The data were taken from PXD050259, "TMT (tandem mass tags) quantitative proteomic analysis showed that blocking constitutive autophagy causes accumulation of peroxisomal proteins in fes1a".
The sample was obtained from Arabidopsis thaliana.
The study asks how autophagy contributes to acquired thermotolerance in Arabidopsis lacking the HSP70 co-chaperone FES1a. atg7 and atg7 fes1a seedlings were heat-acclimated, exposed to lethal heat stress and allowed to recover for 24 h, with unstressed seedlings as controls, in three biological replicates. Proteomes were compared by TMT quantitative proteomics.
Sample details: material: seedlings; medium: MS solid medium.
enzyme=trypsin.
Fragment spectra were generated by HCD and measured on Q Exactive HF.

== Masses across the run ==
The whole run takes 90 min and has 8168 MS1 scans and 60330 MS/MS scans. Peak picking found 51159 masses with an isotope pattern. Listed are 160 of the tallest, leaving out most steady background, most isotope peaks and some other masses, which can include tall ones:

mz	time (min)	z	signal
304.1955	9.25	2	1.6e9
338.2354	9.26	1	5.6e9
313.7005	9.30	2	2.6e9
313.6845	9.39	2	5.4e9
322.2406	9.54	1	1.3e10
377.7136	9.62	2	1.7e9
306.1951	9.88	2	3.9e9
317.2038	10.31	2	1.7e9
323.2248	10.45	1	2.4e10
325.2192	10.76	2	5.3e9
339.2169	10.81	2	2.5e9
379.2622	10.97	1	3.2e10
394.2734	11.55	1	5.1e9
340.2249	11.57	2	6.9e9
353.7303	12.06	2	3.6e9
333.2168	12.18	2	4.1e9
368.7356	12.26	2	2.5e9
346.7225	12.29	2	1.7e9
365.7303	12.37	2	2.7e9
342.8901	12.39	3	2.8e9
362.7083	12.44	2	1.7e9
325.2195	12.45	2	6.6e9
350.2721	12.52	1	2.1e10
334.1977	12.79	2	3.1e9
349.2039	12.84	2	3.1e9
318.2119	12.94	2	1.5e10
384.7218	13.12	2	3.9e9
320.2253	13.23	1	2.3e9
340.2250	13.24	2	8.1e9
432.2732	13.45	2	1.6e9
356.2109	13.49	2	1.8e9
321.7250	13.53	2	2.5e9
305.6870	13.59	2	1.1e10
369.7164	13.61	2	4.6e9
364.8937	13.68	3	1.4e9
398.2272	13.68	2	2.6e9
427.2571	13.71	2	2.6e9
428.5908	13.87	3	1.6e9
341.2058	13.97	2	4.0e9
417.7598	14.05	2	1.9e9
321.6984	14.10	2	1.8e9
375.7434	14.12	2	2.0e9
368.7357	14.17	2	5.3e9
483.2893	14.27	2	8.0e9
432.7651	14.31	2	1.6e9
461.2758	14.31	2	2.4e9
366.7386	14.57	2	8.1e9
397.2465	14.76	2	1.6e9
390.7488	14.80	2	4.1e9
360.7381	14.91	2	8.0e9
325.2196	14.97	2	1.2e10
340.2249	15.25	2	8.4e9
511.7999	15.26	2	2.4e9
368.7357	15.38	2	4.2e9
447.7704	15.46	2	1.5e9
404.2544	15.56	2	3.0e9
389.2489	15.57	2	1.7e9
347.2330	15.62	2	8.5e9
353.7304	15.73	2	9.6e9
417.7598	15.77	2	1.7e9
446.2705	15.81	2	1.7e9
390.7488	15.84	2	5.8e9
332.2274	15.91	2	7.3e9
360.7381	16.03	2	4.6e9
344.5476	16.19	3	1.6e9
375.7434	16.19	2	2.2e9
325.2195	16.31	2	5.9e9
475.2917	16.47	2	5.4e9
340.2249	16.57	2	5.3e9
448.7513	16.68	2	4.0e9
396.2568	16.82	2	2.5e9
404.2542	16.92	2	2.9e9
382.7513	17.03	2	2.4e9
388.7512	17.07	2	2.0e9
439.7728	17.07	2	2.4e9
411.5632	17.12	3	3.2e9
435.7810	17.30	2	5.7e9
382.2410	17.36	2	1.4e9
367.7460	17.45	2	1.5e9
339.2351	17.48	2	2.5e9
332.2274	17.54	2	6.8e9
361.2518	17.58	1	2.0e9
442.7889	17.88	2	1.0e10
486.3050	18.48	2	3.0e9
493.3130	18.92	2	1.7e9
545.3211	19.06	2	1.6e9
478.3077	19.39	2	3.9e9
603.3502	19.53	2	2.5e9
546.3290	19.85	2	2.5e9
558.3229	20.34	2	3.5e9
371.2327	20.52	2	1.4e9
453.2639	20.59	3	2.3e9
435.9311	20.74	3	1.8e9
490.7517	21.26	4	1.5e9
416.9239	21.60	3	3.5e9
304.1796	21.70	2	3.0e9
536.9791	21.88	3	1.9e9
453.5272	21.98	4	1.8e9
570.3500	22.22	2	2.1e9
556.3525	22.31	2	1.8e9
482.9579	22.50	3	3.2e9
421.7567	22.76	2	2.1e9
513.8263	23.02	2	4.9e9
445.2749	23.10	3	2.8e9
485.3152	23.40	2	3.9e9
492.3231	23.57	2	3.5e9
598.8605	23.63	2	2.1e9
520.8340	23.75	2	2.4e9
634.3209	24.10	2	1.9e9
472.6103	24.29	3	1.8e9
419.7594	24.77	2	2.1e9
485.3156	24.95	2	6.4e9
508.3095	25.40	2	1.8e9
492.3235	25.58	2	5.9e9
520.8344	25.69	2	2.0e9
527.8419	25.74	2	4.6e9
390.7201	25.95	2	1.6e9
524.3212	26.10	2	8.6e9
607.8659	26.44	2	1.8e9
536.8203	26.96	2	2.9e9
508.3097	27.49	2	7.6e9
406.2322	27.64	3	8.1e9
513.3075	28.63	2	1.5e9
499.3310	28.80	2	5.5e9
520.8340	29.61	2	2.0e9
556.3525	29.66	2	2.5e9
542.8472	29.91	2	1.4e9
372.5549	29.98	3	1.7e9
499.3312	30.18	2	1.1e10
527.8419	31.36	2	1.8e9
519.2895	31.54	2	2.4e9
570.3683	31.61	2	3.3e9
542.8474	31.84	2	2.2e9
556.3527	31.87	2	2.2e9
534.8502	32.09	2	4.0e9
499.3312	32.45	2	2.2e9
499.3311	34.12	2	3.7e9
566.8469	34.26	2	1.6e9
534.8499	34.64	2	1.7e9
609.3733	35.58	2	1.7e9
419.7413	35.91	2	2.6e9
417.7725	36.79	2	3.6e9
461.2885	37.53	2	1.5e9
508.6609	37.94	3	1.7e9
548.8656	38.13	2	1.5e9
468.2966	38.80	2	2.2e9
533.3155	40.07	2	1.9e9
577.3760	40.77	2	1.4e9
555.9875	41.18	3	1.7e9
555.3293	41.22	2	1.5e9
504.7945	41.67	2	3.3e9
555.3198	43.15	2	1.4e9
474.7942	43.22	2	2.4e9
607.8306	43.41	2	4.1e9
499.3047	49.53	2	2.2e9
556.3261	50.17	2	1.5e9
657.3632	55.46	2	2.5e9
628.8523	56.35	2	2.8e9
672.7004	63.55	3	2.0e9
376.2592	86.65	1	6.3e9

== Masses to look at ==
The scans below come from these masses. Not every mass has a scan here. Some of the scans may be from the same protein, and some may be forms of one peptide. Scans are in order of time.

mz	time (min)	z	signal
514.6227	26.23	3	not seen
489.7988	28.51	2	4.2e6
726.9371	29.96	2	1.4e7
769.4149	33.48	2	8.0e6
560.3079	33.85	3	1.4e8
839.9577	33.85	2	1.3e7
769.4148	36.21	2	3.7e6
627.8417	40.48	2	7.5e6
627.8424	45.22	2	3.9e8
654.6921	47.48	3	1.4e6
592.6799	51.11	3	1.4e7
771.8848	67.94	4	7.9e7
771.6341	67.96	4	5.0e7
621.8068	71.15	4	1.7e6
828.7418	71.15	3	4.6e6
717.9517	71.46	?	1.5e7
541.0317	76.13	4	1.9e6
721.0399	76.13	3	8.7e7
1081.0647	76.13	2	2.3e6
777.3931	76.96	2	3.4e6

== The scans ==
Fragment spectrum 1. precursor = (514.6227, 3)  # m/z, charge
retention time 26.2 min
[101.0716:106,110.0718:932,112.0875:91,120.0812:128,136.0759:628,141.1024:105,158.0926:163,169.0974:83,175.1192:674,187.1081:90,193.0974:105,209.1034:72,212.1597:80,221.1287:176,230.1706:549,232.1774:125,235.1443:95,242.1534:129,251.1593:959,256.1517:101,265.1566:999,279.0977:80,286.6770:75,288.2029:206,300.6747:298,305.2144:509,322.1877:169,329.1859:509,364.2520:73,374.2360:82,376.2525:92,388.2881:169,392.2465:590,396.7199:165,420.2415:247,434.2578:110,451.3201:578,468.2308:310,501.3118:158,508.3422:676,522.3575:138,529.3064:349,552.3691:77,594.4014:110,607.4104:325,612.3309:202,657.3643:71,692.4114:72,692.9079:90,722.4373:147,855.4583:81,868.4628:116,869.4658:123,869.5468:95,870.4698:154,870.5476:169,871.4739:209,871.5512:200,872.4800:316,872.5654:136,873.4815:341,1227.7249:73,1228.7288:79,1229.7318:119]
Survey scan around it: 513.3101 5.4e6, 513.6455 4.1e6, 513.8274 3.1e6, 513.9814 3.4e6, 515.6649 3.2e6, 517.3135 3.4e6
Assigned peaks:
- y(1), 451.3201
- y(2), 508.3422
- y(3), 607.4104
- y(4), 722.4373
- b(1), 392.2465
- b(2), 529.3064
- b(2)++, 265.1566
- b(3)++, 300.6747
- b(4), 657.3643
- b(4)++, 329.1859
- b(6)++, 468.2308
- b(2)-H2O++, 256.1517
- a(1), 364.2520
- a(2), 501.3118
- internal HA, 209.1034
- internal YD, 279.0977
- Imm-H, 110.0718
- Imm-Y, 136.0759
- tag ion, 305.2144
Proposed peptides:
  [+304.2071]-SHAGYDVGK[+304.2071], 0.99
Protein: Beta-glucosidase 23 (BGLU23, Q9SR37)

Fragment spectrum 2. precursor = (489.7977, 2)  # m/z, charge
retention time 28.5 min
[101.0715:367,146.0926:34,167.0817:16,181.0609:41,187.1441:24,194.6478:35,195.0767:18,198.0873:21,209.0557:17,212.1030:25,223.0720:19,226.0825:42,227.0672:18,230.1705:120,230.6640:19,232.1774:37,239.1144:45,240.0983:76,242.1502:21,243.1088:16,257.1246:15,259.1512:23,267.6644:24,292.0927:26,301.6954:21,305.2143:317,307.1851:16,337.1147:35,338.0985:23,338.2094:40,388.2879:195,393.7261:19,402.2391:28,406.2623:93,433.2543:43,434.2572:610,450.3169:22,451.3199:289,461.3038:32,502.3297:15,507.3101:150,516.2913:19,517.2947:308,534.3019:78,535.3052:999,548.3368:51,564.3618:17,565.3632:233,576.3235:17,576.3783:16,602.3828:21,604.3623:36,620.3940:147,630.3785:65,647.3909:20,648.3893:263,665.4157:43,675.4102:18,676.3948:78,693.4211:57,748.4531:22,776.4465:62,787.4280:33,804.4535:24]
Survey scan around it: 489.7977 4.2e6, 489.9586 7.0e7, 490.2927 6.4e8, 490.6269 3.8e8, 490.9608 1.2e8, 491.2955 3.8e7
Assigned peaks: no assignments
Proposed peptides: no reliable match

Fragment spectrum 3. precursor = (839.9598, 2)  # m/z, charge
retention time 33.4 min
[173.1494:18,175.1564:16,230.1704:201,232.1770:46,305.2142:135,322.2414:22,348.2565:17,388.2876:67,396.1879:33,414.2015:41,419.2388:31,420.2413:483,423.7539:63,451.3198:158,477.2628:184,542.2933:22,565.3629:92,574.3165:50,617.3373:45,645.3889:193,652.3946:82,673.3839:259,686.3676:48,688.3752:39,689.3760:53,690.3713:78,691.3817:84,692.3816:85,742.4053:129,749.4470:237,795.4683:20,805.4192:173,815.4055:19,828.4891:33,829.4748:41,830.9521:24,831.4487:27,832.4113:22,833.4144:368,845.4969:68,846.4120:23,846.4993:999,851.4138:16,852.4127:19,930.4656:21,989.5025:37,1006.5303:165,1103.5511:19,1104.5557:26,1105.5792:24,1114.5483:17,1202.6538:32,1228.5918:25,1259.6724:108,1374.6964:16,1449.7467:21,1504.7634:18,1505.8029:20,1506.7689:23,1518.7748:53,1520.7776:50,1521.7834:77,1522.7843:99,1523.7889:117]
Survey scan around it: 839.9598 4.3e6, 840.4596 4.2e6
Assigned peaks:
- y(1), 451.3198
- y(2), 565.3629
- y(3), 652.3946
- y(4), 749.4470
- y(5), 846.4993
- y(5)++, 423.7539
- y(6), 1006.5303
- y(8), 1202.6538
- y(9), 1259.6724
- b(1), 420.2413
- b(2), 477.2628
- b(3), 574.3165
- b(4), 673.3839
- b(5), 833.4144
- b(6), 930.4656
- b(8), 1114.5483
- b(9), 1228.5918
- y(5)-H2O, 828.4891
- y(5)-NH3, 829.4748
- y(6)-NH3, 989.5025
- b(5)-H2O, 815.4055
- a(4), 645.3889
- a(5), 805.4192
- precursor-H2O++, 830.9521
- precursor-NH3++, 831.4487
- internal PPSN, 396.1879
- tag ion, 305.2142
Proposed peptides:
  [+304.2071]-DGPVC[+57.0215]PPSNK[+304.2071], 0.99
Protein: Beta-glucosidase 23 (BGLU23, Q9SR37)

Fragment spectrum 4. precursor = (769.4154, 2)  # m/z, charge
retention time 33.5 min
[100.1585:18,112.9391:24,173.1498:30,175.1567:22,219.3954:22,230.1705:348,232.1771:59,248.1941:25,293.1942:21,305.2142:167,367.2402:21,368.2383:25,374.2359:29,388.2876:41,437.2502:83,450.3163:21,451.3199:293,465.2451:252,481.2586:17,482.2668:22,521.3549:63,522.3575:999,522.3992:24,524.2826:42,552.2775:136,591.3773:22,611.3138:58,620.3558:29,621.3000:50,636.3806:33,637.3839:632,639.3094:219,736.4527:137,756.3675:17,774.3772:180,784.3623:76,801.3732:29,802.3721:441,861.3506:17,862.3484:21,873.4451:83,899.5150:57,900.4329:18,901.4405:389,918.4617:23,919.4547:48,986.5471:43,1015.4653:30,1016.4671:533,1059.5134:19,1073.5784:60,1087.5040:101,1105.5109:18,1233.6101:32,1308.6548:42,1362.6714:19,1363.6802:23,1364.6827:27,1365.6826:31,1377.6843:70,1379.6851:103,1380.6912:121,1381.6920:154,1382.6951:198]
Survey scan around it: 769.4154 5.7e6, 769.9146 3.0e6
Assigned peaks:
- y(1), 451.3199
- y(2), 522.3575
- y(3), 637.3839
- y(4), 736.4527
- y(5), 899.5150
- y(6), 986.5471
- y(7), 1073.5784
- b(1), 465.2451
- b(2), 552.2775
- b(3), 639.3094
- b(4), 802.3721
- b(5), 901.4405
- b(6), 1016.4671
- b(7), 1087.5040
- y(3)-NH3, 620.3558
- b(3)-H2O, 621.3000
- b(4)-H2O, 784.3623
- a(1), 437.2502
- a(2), 524.2826
- a(3), 611.3138
- a(4), 774.3772
- a(5), 873.4451
- a(7), 1059.5134
- tag ion, 305.2142
Proposed peptides:
  [+304.2071]-C[+57.0215]SSYVN[+0.9840]AK[+304.2071], 0.99
Protein: Beta-glucosidase 23 (BGLU23, Q9SR37)

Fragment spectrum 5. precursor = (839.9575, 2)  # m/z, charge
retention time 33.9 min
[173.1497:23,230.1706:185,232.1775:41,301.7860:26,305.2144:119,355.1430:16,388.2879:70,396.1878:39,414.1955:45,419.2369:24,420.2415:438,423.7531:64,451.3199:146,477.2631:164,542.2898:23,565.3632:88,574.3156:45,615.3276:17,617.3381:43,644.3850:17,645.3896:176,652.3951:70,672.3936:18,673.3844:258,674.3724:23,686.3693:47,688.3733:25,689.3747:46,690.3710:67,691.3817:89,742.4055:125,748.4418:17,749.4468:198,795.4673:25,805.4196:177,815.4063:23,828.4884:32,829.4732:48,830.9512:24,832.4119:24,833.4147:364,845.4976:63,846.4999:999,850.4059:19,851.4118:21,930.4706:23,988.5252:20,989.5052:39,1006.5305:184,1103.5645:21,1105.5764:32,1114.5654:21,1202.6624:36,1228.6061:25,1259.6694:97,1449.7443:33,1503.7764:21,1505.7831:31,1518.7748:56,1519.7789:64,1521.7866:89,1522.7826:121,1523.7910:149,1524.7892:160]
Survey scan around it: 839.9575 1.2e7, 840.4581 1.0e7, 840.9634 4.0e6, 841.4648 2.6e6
Same precursor as scan 3. Recurring here: that scan's y(2), y(3), y(4), y(5), y(5)++, y(6), y(8) and y(9).
Assigned peaks:
- y(1), 451.3199
- y(2), 565.3632
- y(3), 652.3951
- y(4), 749.4468
- y(5), 846.4999
- y(5)++, 423.7531
- y(6), 1006.5305
- y(8), 1202.6624
- y(9), 1259.6694
- b(1), 420.2415
- b(2), 477.2631
- b(3), 574.3156
- b(4), 673.3844
- b(5), 833.4147
- b(6), 930.4706
- b(9), 1228.6061
- y(5)-H2O, 828.4884
- y(5)-NH3, 829.4732
- y(6)-H2O, 988.5252
- y(6)-NH3, 989.5052
- b(5)-H2O, 815.4063
- a(4), 645.3896
- a(5), 805.4196
- precursor-H2O++, 830.9512
- internal C[+57.0215]PP, 355.1430
- internal PPSN, 396.1878
- tag ion, 305.2144
Proposed peptides:
  [+304.2071]-DGPVC[+57.0215]PPSNK[+304.2071], 0.99
Protein: Beta-glucosidase 23 (BGLU23, Q9SR37)

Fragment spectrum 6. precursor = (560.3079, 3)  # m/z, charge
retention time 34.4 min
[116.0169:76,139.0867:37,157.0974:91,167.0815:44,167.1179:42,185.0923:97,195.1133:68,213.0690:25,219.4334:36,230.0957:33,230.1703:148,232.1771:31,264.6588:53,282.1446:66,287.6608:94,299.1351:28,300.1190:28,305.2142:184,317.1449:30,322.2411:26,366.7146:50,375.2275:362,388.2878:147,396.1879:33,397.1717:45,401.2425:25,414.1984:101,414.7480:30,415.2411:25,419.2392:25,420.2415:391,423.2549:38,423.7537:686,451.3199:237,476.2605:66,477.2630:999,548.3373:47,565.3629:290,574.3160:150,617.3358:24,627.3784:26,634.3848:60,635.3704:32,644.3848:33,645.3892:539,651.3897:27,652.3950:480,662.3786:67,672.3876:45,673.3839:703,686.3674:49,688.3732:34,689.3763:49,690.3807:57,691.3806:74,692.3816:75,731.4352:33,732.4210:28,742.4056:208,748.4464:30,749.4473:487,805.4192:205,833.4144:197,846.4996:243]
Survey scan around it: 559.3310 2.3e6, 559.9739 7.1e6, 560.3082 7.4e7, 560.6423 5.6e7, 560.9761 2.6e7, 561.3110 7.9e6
Same neutral mass as scan 5, at another charge and at about the same time. The peaks in common include that scan's b(4), b(5), y(1), y(2), y(3), y(4), y(5) and y(5)++.
Assigned peaks:
- y(1), 451.3199
- y(2), 565.3629
- y(3), 652.3950
- y(4), 749.4473
- y(4)++, 375.2275
- y(5), 846.4996
- y(5)++, 423.7537
- b(1), 420.2415
- b(2), 477.2630
- b(3), 574.3160
- b(4), 673.3839
- b(5), 833.4144
- y(2)-NH3, 548.3373
- y(3)-H2O, 634.3848
- y(3)-NH3, 635.3704
- y(4)-H2O, 731.4352
- y(4)-NH3, 732.4210
- y(4)-NH3++, 366.7146
- y(5)-H2O++, 414.7480
- y(5)-NH3++, 415.2411
- a(4), 645.3892
- a(5), 805.4192
- internal PS-CO, 157.0974
- internal PS-H2O, 167.0815
- internal PP-CO, 167.1179
- internal PS, 185.0923
- internal PP, 195.1133
- internal PPS, 282.1446
- internal PSN, 299.1351
- internal PPSN, 396.1879
- tag ion, 305.2142
Proposed peptides:
  [+304.2071]-DGPVC[+57.0215]PPSNK[+304.2071], 0.99
Protein: Beta-glucosidase 23 (BGLU23, Q9SR37)

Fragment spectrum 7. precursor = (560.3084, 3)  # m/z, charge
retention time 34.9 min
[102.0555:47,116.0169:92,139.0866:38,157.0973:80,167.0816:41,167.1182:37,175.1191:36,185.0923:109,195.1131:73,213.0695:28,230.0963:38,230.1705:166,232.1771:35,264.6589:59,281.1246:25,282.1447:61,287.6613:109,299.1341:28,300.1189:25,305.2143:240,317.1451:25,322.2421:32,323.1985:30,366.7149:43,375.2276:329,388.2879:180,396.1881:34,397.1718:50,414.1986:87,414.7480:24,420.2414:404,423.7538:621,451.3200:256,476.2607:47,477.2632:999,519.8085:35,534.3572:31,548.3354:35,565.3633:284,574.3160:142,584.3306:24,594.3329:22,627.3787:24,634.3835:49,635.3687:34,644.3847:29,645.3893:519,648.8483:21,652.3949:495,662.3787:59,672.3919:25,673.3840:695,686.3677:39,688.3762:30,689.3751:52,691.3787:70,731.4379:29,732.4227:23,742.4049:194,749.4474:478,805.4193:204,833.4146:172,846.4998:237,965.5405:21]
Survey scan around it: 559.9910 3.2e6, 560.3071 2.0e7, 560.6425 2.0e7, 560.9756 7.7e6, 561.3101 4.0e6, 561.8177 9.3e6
Same precursor as scan 6. The peaks in common include that scan's b(5), y(1), y(2), y(3), y(4), y(4)++, y(5) and y(5)++.
Assigned peaks:
- y(1), 451.3200
- y(2), 565.3633
- y(3), 652.3949
- y(4), 749.4474
- y(4)++, 375.2276
- y(5), 846.4998
- y(5)++, 423.7538
- b(1), 420.2414
- b(2), 477.2632
- b(3), 574.3160
- b(4), 673.3840
- b(5), 833.4146
- y(2)-NH3, 548.3354
- y(3)-H2O, 634.3835
- y(3)-NH3, 635.3687
- y(4)-H2O, 731.4379
- y(4)-NH3, 732.4227
- y(4)-NH3++, 366.7149
- y(5)-H2O++, 414.7480
- a(4), 645.3893
- a(5), 805.4193
- internal PS-CO, 157.0973
- internal PS-H2O, 167.0816
- internal PP-CO, 167.1182
- internal PS, 185.0923
- internal PP, 195.1131
- internal PSN-H2O, 281.1246
- internal PPS, 282.1447
- internal PSN, 299.1341
- internal PPSN, 396.1881
- tag ion, 305.2143
Proposed peptides:
  [+304.2071]-DGPVC[+57.0215]PPSNK[+304.2071], 0.99
Protein: Beta-glucosidase 23 (BGLU23, Q9SR37)

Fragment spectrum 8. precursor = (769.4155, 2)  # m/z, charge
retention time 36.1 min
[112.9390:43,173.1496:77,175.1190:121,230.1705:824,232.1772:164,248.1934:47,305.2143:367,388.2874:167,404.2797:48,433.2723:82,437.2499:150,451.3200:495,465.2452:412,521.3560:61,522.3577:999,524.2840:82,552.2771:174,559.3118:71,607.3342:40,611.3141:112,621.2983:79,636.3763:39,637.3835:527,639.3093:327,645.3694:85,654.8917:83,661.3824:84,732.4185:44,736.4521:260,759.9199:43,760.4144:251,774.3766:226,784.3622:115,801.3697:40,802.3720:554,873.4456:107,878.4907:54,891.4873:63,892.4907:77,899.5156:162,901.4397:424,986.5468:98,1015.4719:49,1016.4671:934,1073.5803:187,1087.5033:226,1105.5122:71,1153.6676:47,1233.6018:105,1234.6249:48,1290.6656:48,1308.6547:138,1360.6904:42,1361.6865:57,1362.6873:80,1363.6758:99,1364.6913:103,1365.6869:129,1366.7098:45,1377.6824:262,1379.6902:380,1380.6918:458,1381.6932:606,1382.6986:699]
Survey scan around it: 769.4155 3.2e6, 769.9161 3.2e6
The same precursor as scan 4, but 3 min later. Recurring here: scan 4's b(7), y(1), y(2), y(3), y(4), y(5), y(6) and y(7).
Assigned peaks:
- y(1), 451.3200
- y(2), 522.3577
- y(3), 637.3835
- y(4), 736.4521
- y(5), 899.5156
- y(6), 986.5468
- y(7), 1073.5803
- b(1), 465.2452
- b(2), 552.2771
- b(3), 639.3093
- b(4), 802.3720
- b(5), 901.4397
- b(6), 1016.4671
- b(7), 1087.5033
- b(3)-H2O, 621.2983
- b(4)-H2O, 784.3622
- a(1), 437.2499
- a(2), 524.2840
- a(3), 611.3141
- a(4), 774.3766
- a(5), 873.4456
- precursor-H2O++, 760.4144
- tag ion, 305.2143
Proposed peptides:
  [+304.2071]-C[+57.0215]SSYVN[+0.9840]AK[+304.2071], 0.99
Protein: Beta-glucosidase 23 (BGLU23, Q9SR37)

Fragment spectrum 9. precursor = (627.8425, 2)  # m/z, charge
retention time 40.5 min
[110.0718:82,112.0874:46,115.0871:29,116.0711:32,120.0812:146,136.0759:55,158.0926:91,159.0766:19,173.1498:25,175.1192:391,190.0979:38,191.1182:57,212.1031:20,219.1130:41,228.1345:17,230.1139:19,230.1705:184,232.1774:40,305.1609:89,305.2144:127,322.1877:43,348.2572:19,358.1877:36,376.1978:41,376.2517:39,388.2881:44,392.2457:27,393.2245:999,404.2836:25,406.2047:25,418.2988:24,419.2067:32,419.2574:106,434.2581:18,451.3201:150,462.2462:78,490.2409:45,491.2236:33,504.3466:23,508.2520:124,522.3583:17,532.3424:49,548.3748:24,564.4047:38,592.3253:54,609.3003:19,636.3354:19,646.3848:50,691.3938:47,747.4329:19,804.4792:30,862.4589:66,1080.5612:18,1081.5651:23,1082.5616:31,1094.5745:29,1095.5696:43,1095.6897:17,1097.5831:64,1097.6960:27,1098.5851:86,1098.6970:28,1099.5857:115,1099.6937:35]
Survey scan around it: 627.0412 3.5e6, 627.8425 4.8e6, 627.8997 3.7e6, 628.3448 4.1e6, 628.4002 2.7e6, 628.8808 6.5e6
Assigned peaks:
- y(1), 175.1192
- y(2), 322.1877
- y(3), 393.2245
- y(4), 508.2520
- y(5), 609.3003
- b(1), 419.2574
- b(2), 532.3424
- b(3), 646.3848
- b(4), 747.4329
- b(5), 862.4589
- b(7), 1080.5612
- y(1)-NH3, 158.0926
- y(2)-NH3, 305.1609
- y(3)-NH3, 376.1978
- y(4)-H2O, 490.2409
- y(4)-NH3, 491.2236
- a(2), 504.3466
- internal AF-CO, 191.1182
- internal AF, 219.1130
- internal LN, 228.1345
- Imm-R-NH3, 112.0874
- Imm-F, 120.0812
- tag ion, 305.2144
- b(7) M+1, 1081.5651
Proposed peptides:
  [+304.2071]-NLNTDAFR, 0.99
Protein: Beta-glucosidase 23 (BGLU23, Q9SR37) (or a close relative)

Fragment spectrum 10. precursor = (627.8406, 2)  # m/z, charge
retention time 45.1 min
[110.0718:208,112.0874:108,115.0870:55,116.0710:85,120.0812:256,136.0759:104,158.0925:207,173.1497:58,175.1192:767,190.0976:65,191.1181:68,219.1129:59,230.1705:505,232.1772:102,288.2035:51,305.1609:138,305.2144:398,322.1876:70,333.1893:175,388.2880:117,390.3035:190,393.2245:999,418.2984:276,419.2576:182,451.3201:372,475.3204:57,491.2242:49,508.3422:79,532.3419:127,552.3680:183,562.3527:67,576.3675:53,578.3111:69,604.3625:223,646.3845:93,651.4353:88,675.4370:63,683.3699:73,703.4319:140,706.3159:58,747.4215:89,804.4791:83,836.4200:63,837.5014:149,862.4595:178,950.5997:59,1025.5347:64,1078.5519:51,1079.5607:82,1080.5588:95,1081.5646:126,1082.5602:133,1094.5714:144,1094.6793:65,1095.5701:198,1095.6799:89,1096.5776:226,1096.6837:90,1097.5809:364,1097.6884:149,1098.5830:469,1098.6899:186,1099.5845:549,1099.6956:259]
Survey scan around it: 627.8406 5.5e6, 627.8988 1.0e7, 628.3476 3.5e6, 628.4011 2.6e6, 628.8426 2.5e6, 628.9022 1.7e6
Same precursor as scan 9, but 5 min later. Recurring here: that scan's b(1), b(2), b(3), b(5), b(7), y(1), y(2) and y(3).
Assigned peaks:
- y(1), 175.1192
- y(2), 322.1876
- y(3), 393.2245
- y(7), 836.4200
- b(1), 419.2576
- b(2), 532.3419
- b(3), 646.3845
- b(5), 862.4595
- b(7), 1080.5588
- y(1)-NH3, 158.0925
- y(2)-NH3, 305.1609
- y(4)-NH3, 491.2242
- y(6)-NH3, 706.3159
- Imm-R-NH3, 112.0874
- Imm-F, 120.0812
- tag ion, 305.2144
- b(7) M+1, 1081.5646
- b(7) M+2, 1082.5602
Proposed peptides:
  [+304.2071]-NLNTDAFR, 0.99
Protein: Beta-glucosidase 23 (BGLU23, Q9SR37) (or a close relative)

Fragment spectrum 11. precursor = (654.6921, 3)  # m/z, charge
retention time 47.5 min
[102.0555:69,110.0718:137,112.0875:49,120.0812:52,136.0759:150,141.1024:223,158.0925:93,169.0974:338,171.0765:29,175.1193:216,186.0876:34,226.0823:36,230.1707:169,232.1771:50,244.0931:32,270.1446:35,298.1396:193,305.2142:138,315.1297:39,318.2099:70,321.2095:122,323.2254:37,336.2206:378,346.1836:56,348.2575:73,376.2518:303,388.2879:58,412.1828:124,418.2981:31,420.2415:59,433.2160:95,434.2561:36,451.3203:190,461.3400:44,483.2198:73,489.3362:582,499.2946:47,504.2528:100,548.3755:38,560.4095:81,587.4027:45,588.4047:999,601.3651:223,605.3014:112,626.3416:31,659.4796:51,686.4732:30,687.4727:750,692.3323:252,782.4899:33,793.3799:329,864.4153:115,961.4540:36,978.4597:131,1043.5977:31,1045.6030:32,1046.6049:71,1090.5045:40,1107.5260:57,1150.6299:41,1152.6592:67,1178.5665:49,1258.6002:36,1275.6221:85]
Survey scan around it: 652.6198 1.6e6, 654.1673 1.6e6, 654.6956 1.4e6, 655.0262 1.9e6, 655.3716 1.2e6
Assigned peaks:
- y(1), 175.1193
- y(3), 346.1836
- y(4), 433.2160
- y(5), 504.2528
- y(6), 605.3014
- y(7), 692.3323
- y(8), 793.3799
- y(9), 864.4153
- y(10), 978.4597
- b(1), 376.2518
- b(2), 489.3362
- b(3), 588.4047
- b(4), 687.4727
- y(1)-NH3, 158.0925
- b(9)-NH3, 1152.6592
- a(1), 348.2575
- a(2), 461.3400
- a(3), 560.4095
- a(4), 659.4796
- internal PA-CO, 141.1024
- internal PA, 169.0974
- internal NA, 186.0876
- internal EN-H2O, 226.0823
- internal EN, 244.0931
- internal PAE, 298.1396
- internal AEN, 315.1297
- internal PAEN, 412.1828
- internal PAENA, 483.2198
- Imm-E, 102.0555
- Imm-R-NH3, 112.0875
- tag ion, 305.2142
Proposed peptides:
  [+304.2071]-ALVVPAENATSTASGNR, 0.99
Protein: ERAD-associated E3 ubiquitin-protein ligase HRD1B (HRD1B, Q6NPT7)

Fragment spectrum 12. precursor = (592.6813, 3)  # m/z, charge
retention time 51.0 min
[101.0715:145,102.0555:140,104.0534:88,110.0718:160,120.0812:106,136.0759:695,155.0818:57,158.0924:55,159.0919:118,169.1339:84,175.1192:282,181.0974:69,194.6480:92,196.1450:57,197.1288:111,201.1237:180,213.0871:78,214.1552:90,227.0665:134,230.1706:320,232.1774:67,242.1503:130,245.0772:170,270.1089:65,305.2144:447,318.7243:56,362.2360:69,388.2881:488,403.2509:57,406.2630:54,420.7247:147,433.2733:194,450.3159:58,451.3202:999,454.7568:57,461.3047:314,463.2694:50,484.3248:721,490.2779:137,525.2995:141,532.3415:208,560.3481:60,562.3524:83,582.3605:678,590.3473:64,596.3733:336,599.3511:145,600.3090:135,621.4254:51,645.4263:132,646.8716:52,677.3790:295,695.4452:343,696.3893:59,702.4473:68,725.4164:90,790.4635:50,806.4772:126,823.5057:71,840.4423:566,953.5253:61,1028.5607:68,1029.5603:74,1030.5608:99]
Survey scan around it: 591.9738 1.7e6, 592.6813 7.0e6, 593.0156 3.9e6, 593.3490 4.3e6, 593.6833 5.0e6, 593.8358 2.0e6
Assigned peaks:
- y(1), 451.3202
- y(2), 582.3605
- y(3), 695.4452
- y(4), 823.5057
- b(2), 596.3733
- b(3), 725.4164
- b(4), 840.4423
- b(4)++, 420.7247
- b(5), 953.5253
- y(4)-NH3, 806.4772
- internal K[+304.2071]ED, 677.3790
- internal K[+304.2071]EDI, 790.4635
- Imm-Q, 101.0715
- Imm-E, 102.0555
- Imm-M, 104.0534
- Imm-Y, 136.0759
- tag ion, 305.2144
Proposed peptides:
  YK[+304.2071]EDIQLMK[+304.2071], 0.99
Protein: Beta-glucosidase 23 (BGLU23, Q9SR37) (or a close relative)

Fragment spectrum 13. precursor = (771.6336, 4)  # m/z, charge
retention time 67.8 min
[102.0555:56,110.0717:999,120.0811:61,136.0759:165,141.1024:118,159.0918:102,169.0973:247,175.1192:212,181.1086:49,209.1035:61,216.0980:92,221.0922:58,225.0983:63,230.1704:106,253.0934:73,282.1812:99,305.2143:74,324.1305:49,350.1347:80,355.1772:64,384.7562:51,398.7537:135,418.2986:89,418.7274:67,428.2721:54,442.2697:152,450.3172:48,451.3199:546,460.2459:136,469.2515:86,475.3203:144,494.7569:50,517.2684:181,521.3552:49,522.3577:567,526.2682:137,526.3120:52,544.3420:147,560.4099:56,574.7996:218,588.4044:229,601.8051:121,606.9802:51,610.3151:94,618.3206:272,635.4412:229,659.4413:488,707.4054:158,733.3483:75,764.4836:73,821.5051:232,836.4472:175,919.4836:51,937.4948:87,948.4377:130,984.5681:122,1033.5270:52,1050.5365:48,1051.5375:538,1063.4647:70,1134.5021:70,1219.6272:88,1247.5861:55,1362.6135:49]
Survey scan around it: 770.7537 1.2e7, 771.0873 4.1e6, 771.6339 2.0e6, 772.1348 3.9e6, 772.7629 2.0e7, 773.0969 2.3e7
Assigned peaks:
- y(1), 175.1192
- y(6), 618.3206
- y(7), 733.3483
- y(9), 948.4377
- y(10), 1063.4647
- y(11), 1134.5021
- y(12), 1247.5861
- y(13), 1362.6135
- b(1), 418.2986
- b(2), 475.3203
- b(3), 588.4044
- b(4), 659.4413
- b(5)++, 398.7537
- b(6)++, 442.2697
- b(8)++, 526.3120
- a(3), 560.4099
- internal GAS, 216.0980
- internal AHD, 324.1305
- internal PAW, 355.1772
- Imm-E, 102.0555
- Imm-H, 110.0717
- Imm-F, 120.0811
- Imm-W, 159.0918
- tag ion, 305.2143
Proposed peptides:
  [+304.2071]-IGIAHSPAWFEAHDLADSQDGASIDR, 0.99
Protein: Beta-glucosidase 23 (BGLU23, Q9SR37)

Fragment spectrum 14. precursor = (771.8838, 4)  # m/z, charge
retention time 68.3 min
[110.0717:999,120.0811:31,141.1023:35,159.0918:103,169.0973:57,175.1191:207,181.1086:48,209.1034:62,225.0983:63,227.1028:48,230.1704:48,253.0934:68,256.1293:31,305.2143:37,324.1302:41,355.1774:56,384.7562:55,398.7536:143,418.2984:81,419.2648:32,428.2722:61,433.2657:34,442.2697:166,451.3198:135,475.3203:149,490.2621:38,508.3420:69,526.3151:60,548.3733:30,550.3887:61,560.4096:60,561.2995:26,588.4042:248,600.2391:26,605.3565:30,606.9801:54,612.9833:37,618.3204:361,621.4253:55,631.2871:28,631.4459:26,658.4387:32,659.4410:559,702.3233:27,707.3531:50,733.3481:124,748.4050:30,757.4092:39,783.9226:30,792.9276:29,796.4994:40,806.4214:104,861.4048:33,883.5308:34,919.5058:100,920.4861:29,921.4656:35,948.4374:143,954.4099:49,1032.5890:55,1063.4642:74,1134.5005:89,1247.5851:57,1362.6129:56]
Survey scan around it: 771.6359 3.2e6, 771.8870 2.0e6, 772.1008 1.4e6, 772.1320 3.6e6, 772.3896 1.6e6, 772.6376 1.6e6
Assigned peaks:
- y(1), 175.1191
- y(4), 490.2621
- y(5), 561.2995
- y(6), 618.3204
- y(7), 733.3481
- y(8), 861.4048
- y(9), 948.4374
- y(10), 1063.4642
- y(11), 1134.5005
- y(12), 1247.5851
- y(13), 1362.6129
- b(1), 418.2984
- b(2), 475.3203
- b(3), 588.4042
- b(4), 659.4410
- b(5), 796.4994
- b(5)++, 398.7536
- b(6), 883.5308
- b(6)++, 442.2697
- b(8)++, 526.3151
- b(11)++, 757.4092
- b(12)++, 792.9276
- b(14)+++, 612.9833
- b(6)-H2O++, 433.2657
- b(11)-H2O++, 748.4050
- b(12)-H2O++, 783.9226
- a(3), 560.4096
- a(4), 631.4459
- internal PA-CO, 141.1023
- internal PA, 169.0973
- internal AH-CO, 181.1086
- internal AH, 209.1034
- internal HS, 225.0983
- internal HD, 253.0934
- internal SPA, 256.1293
- internal AHD, 324.1302
- internal PAW, 355.1774
- internal PAWFE, 631.2871
- internal PAWFEA, 702.3233
- Imm-H, 110.0717
- Imm-F, 120.0811
- Imm-W, 159.0918
- tag ion, 305.2143
Proposed peptides:
  [+304.2071]-IGIAHSPAWFEAHDLADSQDGASIDR via the M+1 peak, 0.99
Protein: Beta-glucosidase 23 (BGLU23, Q9SR37)

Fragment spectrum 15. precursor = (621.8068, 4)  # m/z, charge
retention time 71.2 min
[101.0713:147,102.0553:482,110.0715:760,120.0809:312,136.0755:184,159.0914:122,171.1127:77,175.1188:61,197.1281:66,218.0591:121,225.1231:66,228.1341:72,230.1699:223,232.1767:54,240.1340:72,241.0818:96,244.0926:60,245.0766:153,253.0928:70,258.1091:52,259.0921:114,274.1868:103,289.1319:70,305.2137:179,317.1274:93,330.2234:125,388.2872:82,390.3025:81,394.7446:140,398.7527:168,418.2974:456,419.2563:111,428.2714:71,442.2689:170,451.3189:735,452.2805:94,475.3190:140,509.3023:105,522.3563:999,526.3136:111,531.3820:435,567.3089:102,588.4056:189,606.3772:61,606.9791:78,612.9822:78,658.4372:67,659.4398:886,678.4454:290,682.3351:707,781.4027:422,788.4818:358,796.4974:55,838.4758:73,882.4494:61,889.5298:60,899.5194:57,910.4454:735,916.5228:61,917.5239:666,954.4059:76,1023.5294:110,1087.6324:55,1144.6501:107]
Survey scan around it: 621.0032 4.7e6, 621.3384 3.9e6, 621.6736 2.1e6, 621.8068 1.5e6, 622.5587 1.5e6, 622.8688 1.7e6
Relative to scan 13, the neutral mass is about 599.31 Da lighter. The peaks in common include that scan's b(1), b(2), b(3), b(4), b(5)++, b(6)++ and b(8)++.
Assigned peaks:
- b(1), 418.2974
- b(2), 475.3190
- b(3), 588.4056
- b(4), 659.4398
- b(5), 796.4974
- b(5)++, 398.7527
- b(6)++, 442.2689
- b(8)++, 526.3136
- b(14)+++, 612.9822
- y(2)-H2O, 244.0926
- y(2)-NH3, 245.0766
- a(1), 390.3025
- Imm-Q, 101.0713
- Imm-E, 102.0553
- Imm-H, 110.0715
- Imm-F, 120.0809
- Imm-W, 159.0914
- tag ion, 305.2137
Proposed peptides:
  [+304.2071]-IGIAHSPAWFEAHDLADSQD, 0.85
Protein: Beta-glucosidase 23 (BGLU23, Q9SR37)

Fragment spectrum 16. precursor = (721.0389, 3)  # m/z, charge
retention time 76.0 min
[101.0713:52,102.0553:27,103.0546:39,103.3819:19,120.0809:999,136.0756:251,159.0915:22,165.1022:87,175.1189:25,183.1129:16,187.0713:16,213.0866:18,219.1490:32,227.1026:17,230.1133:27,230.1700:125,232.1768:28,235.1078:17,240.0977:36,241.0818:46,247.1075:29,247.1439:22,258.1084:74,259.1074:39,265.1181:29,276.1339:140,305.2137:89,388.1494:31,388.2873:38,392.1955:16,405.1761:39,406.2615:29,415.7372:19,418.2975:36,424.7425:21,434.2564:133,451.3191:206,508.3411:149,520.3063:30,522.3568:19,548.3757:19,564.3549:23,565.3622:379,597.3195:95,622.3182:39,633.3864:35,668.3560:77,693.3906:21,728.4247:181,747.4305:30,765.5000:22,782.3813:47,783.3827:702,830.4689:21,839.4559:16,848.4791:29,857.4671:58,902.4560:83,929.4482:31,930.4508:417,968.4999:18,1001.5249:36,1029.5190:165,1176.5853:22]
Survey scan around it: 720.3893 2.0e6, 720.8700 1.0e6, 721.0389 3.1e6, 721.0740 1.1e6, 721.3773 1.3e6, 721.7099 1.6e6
Assigned peaks:
- y(1), 451.3191
- y(2), 508.3411
- y(3), 565.3622
- y(4), 728.4247
- y(5), 857.4671
- b(1), 434.2564
- b(2), 597.3195
- b(3), 668.3560
- b(4), 783.3827
- b(5), 930.4508
- b(6), 1029.5190
- b(7), 1176.5853
- y(5)-H2O, 839.4559
- y(6)-NH3, 968.4999
- a(1), 406.2615
- a(5), 902.4560
- a(6), 1001.5249
- internal AD, 187.0713
- internal FV-CO, 219.1490
- internal QE-CO, 230.1133
- internal YA, 235.1078
- internal QE-H2O, 240.0977
- internal FV, 247.1439
- internal QE, 258.1084
- internal FQ, 276.1339
- internal FQE, 405.1761
- Imm-Q, 101.0713
- Imm-E, 102.0553
- Imm-F, 120.0809
- Imm-Y, 136.0756
- tag ion, 305.2137
Proposed peptides:
  [+304.2071]-EYADFVFQEYGGK[+304.2071], 0.99
Protein: Beta-glucosidase 23 (BGLU23, Q9SR37)

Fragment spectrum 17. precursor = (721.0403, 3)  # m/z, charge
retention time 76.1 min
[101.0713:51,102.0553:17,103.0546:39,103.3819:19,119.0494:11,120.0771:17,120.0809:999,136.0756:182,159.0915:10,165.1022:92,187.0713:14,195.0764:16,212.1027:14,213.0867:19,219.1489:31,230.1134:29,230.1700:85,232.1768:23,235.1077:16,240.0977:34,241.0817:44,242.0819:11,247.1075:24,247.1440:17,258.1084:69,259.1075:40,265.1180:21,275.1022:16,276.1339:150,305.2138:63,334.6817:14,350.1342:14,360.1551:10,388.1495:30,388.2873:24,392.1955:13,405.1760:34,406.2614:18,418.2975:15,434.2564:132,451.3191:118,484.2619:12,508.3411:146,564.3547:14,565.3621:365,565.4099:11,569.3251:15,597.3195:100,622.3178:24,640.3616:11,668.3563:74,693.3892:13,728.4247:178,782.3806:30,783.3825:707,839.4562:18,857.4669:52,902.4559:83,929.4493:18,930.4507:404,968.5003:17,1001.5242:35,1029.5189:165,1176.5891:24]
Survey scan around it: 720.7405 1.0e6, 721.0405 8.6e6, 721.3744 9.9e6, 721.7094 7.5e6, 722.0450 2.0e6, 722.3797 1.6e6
The same precursor as scan 16 and at about the same time. Shared peaks include that scan's b(5), b(6), b(7), y(1), y(2), y(3), y(4) and y(5).
Assigned peaks:
- y(1), 451.3191
- y(2), 508.3411
- y(3), 565.3621
- y(4), 728.4247
- y(5), 857.4669
- b(1), 434.2564
- b(2), 597.3195
- b(3), 668.3563
- b(4), 783.3825
- b(5), 930.4507
- b(6), 1029.5189
- b(7), 1176.5891
- y(5)-H2O, 839.4562
- y(6)-NH3, 968.5003
- y(6)-H2O++, 484.2619
- a(1), 406.2614
- a(2), 569.3251
- a(3), 640.3616
- a(5), 902.4559
- a(6), 1001.5242
- internal AD, 187.0713
- internal FV-CO, 219.1489
- internal QE-CO, 230.1134
- internal YA, 235.1077
- internal QE-H2O, 240.0977
- internal FV, 247.1440
- internal QE, 258.1084
- internal FQ, 276.1339
- internal YAD, 350.1342
- internal FQE, 405.1760
- Imm-Q, 101.0713
- Imm-E, 102.0553
- Imm-F, 120.0809
- Imm-Y, 136.0756
- tag ion, 305.2138
Proposed peptides:
  [+304.2071]-EYADFVFQEYGGK[+304.2071], 0.99
Protein: Beta-glucosidase 23 (BGLU23, Q9SR37)

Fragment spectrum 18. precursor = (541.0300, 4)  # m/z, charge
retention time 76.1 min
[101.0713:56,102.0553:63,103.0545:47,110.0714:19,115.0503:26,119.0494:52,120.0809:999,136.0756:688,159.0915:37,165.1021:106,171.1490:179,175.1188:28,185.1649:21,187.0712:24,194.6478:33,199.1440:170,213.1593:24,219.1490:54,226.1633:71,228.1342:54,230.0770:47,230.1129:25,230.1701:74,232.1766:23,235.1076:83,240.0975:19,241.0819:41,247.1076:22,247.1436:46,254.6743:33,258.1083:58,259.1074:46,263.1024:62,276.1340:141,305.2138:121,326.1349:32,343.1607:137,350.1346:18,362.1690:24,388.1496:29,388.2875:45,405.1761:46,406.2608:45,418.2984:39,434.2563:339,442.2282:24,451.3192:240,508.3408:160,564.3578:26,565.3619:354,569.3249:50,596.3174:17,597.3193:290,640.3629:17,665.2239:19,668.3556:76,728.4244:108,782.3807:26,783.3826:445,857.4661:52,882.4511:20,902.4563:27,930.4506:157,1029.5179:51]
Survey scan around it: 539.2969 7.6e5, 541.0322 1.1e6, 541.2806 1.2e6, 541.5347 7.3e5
The same neutral mass as scan 16, at another charge and at about the same time. Shared peaks include that scan's b(4), b(5), b(6), y(1), y(2), y(3), y(4) and y(5).
Assigned peaks:
- y(1), 451.3192
- y(1)++, 226.1633
- y(2), 508.3408
- y(2)++, 254.6743
- y(3), 565.3619
- y(4), 728.4244
- y(5), 857.4661
- b(1), 434.2563
- b(2), 597.3193
- b(3), 668.3556
- b(4), 783.3826
- b(5), 930.4506
- b(6), 1029.5179
- a(1), 406.2608
- a(2), 569.3249
- a(3), 640.3629
- a(5), 902.4563
- internal GG, 115.0503
- internal AD, 187.0712
- internal FV-CO, 219.1490
- internal QE-CO, 230.1129
- internal YA, 235.1076
- internal QE-H2O, 240.0975
- internal FV, 247.1436
- internal QE, 258.1083
- internal DF, 263.1024
- internal FQ, 276.1340
- internal YAD, 350.1346
- internal DFV, 362.1690
- internal FQE, 405.1761
- Imm-Q, 101.0713
- Imm-E, 102.0553
- Imm-F, 120.0809
- Imm-Y, 136.0756
- tag ion, 305.2138
Proposed peptides:
  [+304.2071]-EYADFVFQEYGGK[+304.2071], 0.90
Protein: Beta-glucosidase 23 (BGLU23, Q9SR37)

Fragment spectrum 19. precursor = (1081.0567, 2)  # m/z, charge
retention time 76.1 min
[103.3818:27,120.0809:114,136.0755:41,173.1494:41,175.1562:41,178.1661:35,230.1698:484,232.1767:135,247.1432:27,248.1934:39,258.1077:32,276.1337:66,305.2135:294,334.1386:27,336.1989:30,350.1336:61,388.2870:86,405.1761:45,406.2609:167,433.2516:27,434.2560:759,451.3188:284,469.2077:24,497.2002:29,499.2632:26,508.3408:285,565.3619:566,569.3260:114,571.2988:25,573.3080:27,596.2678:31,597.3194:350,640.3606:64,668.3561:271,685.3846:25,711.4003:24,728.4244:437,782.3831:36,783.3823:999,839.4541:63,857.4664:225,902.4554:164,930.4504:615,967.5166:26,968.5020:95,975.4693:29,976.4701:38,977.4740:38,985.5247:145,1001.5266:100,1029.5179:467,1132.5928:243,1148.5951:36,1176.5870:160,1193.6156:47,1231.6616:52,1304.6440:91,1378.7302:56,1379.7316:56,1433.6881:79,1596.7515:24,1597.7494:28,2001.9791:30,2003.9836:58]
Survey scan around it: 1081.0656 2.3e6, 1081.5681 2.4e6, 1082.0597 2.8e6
Same neutral mass as scan 17, in a different charge state and at about the same time. Recurring here: that scan's b(5), b(6), b(7), y(1), y(2), y(3), y(4) and y(5).
Assigned peaks:
- y(1), 451.3188
- y(2), 508.3408
- y(3), 565.3619
- y(4), 728.4244
- y(5), 857.4664
- y(6), 985.5247
- y(7), 1132.5928
- y(8), 1231.6616
- y(9), 1378.7302
- b(1), 434.2560
- b(2), 597.3194
- b(3), 668.3561
- b(4), 783.3823
- b(5), 930.4504
- b(6), 1029.5179
- b(7), 1176.5870
- b(8), 1304.6440
- b(9), 1433.6881
- b(10), 1596.7515
- y(4)-NH3, 711.4003
- y(5)-H2O, 839.4541
- y(6)-H2O, 967.5166
- y(6)-NH3, 968.5020
- a(1), 406.2609
- a(2), 569.3260
- a(3), 640.3606
- a(5), 902.4554
- a(6), 1001.5266
- a(7), 1148.5951
- internal FV, 247.1432
- internal QE, 258.1077
- internal FQ, 276.1337
- internal ADF, 334.1386
- internal YAD, 350.1336
- internal FQE, 405.1761
- internal YADF, 497.2002
- Imm-F, 120.0809
- Imm-Y, 136.0755
- tag ion, 305.2135
- y(9) M+1, 1379.7316
- b(10) M+1, 1597.7494
Proposed peptides:
  [+304.2071]-EYADFVFQEYGGK[+304.2071], 0.99
Protein: Beta-glucosidase 23 (BGLU23, Q9SR37)

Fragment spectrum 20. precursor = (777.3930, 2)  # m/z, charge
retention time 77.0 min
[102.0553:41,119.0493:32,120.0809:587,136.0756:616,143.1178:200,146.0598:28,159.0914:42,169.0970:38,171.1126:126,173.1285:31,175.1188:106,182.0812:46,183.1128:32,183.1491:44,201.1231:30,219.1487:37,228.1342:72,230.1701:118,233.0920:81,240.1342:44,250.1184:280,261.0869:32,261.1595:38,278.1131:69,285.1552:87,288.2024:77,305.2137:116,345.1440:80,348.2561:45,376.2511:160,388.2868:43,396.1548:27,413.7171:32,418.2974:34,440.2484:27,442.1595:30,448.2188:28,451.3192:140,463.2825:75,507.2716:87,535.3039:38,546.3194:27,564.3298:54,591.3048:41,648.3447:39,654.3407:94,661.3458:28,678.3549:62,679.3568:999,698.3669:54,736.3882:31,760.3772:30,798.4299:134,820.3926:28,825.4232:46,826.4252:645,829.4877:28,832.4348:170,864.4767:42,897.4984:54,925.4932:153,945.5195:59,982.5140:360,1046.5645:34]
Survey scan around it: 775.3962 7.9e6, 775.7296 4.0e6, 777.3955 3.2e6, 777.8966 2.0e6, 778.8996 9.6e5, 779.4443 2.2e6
Assigned peaks:
- y(1), 182.0812
- y(2), 345.1440
- b(1), 376.2511
- b(2), 463.2825
- b(3), 564.3298
- b(4), 679.3568
- b(5), 826.4252
- b(6), 925.4932
- b(7), 982.5140
- y(3)-NH3, 442.1595
- b(3)-H2O, 546.3194
- b(4)-H2O, 661.3458
- a(1), 348.2561
- a(5), 798.4299
- a(6), 897.4984
- internal GL-CO, 143.1178
- internal GL, 171.1126
- internal LN, 228.1342
- internal NY-CO, 250.1184
- internal NY, 278.1131
- internal GLN, 285.1552
- internal GLNY, 448.2188
- Imm-F, 120.0809
- Imm-Y, 136.0756
- tag ion, 305.2137
Proposed peptides:
  [+304.2071]-ASTDFVGLNYY, 0.99
Protein: Beta-glucosidase 23 (BGLU23, Q9SR37)

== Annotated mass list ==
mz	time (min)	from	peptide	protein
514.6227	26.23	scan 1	[+304.2071]-SHAGYDVGK[+304.2071]	BGLU23
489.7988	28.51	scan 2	not assigned	-
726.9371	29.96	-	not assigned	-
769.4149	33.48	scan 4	[+304.2071]-C[+57.0215]SSYVN[+0.9840]AK[+304.2071]	BGLU23
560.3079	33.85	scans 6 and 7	[+304.2071]-DGPVC[+57.0215]PPSNK[+304.2071]	BGLU23
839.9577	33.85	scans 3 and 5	[+304.2071]-DGPVC[+57.0215]PPSNK[+304.2071]	BGLU23
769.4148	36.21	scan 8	[+304.2071]-C[+57.0215]SSYVN[+0.9840]AK[+304.2071]	BGLU23
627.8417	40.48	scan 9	[+304.2071]-NLNTDAFR	BGLU23 (or a close relative)
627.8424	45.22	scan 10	[+304.2071]-NLNTDAFR	BGLU23 (or a close relative)
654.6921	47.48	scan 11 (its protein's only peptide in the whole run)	[+304.2071]-ALVVPAENATSTASGNR	HRD1B (rests on one peptide)
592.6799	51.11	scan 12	YK[+304.2071]EDIQLMK[+304.2071]	BGLU23 (or a close relative)
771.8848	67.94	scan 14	[+304.2071]-IGIAHSPAWFEAHDLADSQDGASIDR via the M+1 peak	BGLU23
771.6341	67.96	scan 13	[+304.2071]-IGIAHSPAWFEAHDLADSQDGASIDR	BGLU23
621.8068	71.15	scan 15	[+304.2071]-IGIAHSPAWFEAHDLADSQD	BGLU23
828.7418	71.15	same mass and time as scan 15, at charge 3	[+304.2071]-IGIAHSPAWFEAHDLADSQD	BGLU23
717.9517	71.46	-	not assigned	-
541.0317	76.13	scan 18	[+304.2071]-EYADFVFQEYGGK[+304.2071]	BGLU23
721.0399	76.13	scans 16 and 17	[+304.2071]-EYADFVFQEYGGK[+304.2071]	BGLU23
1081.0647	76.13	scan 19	[+304.2071]-EYADFVFQEYGGK[+304.2071]	BGLU23
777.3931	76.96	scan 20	[+304.2071]-ASTDFVGLNYY	BGLU23

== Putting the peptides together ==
- Scans 1, 3, 4, 5, 6, 7, 8, 9, 10, 12, 13, 14, 15, 16, 17, 18, 19 and 20: 9 peptides of Beta-glucosidase 23 (BGLU23, Q9SR37). These scans cover residues 25-34, 95-111, 182-194, 208-216, 222-229, 268-293 and 336-346 of its 524 residues. 2 of the peptides could also come from a close relative.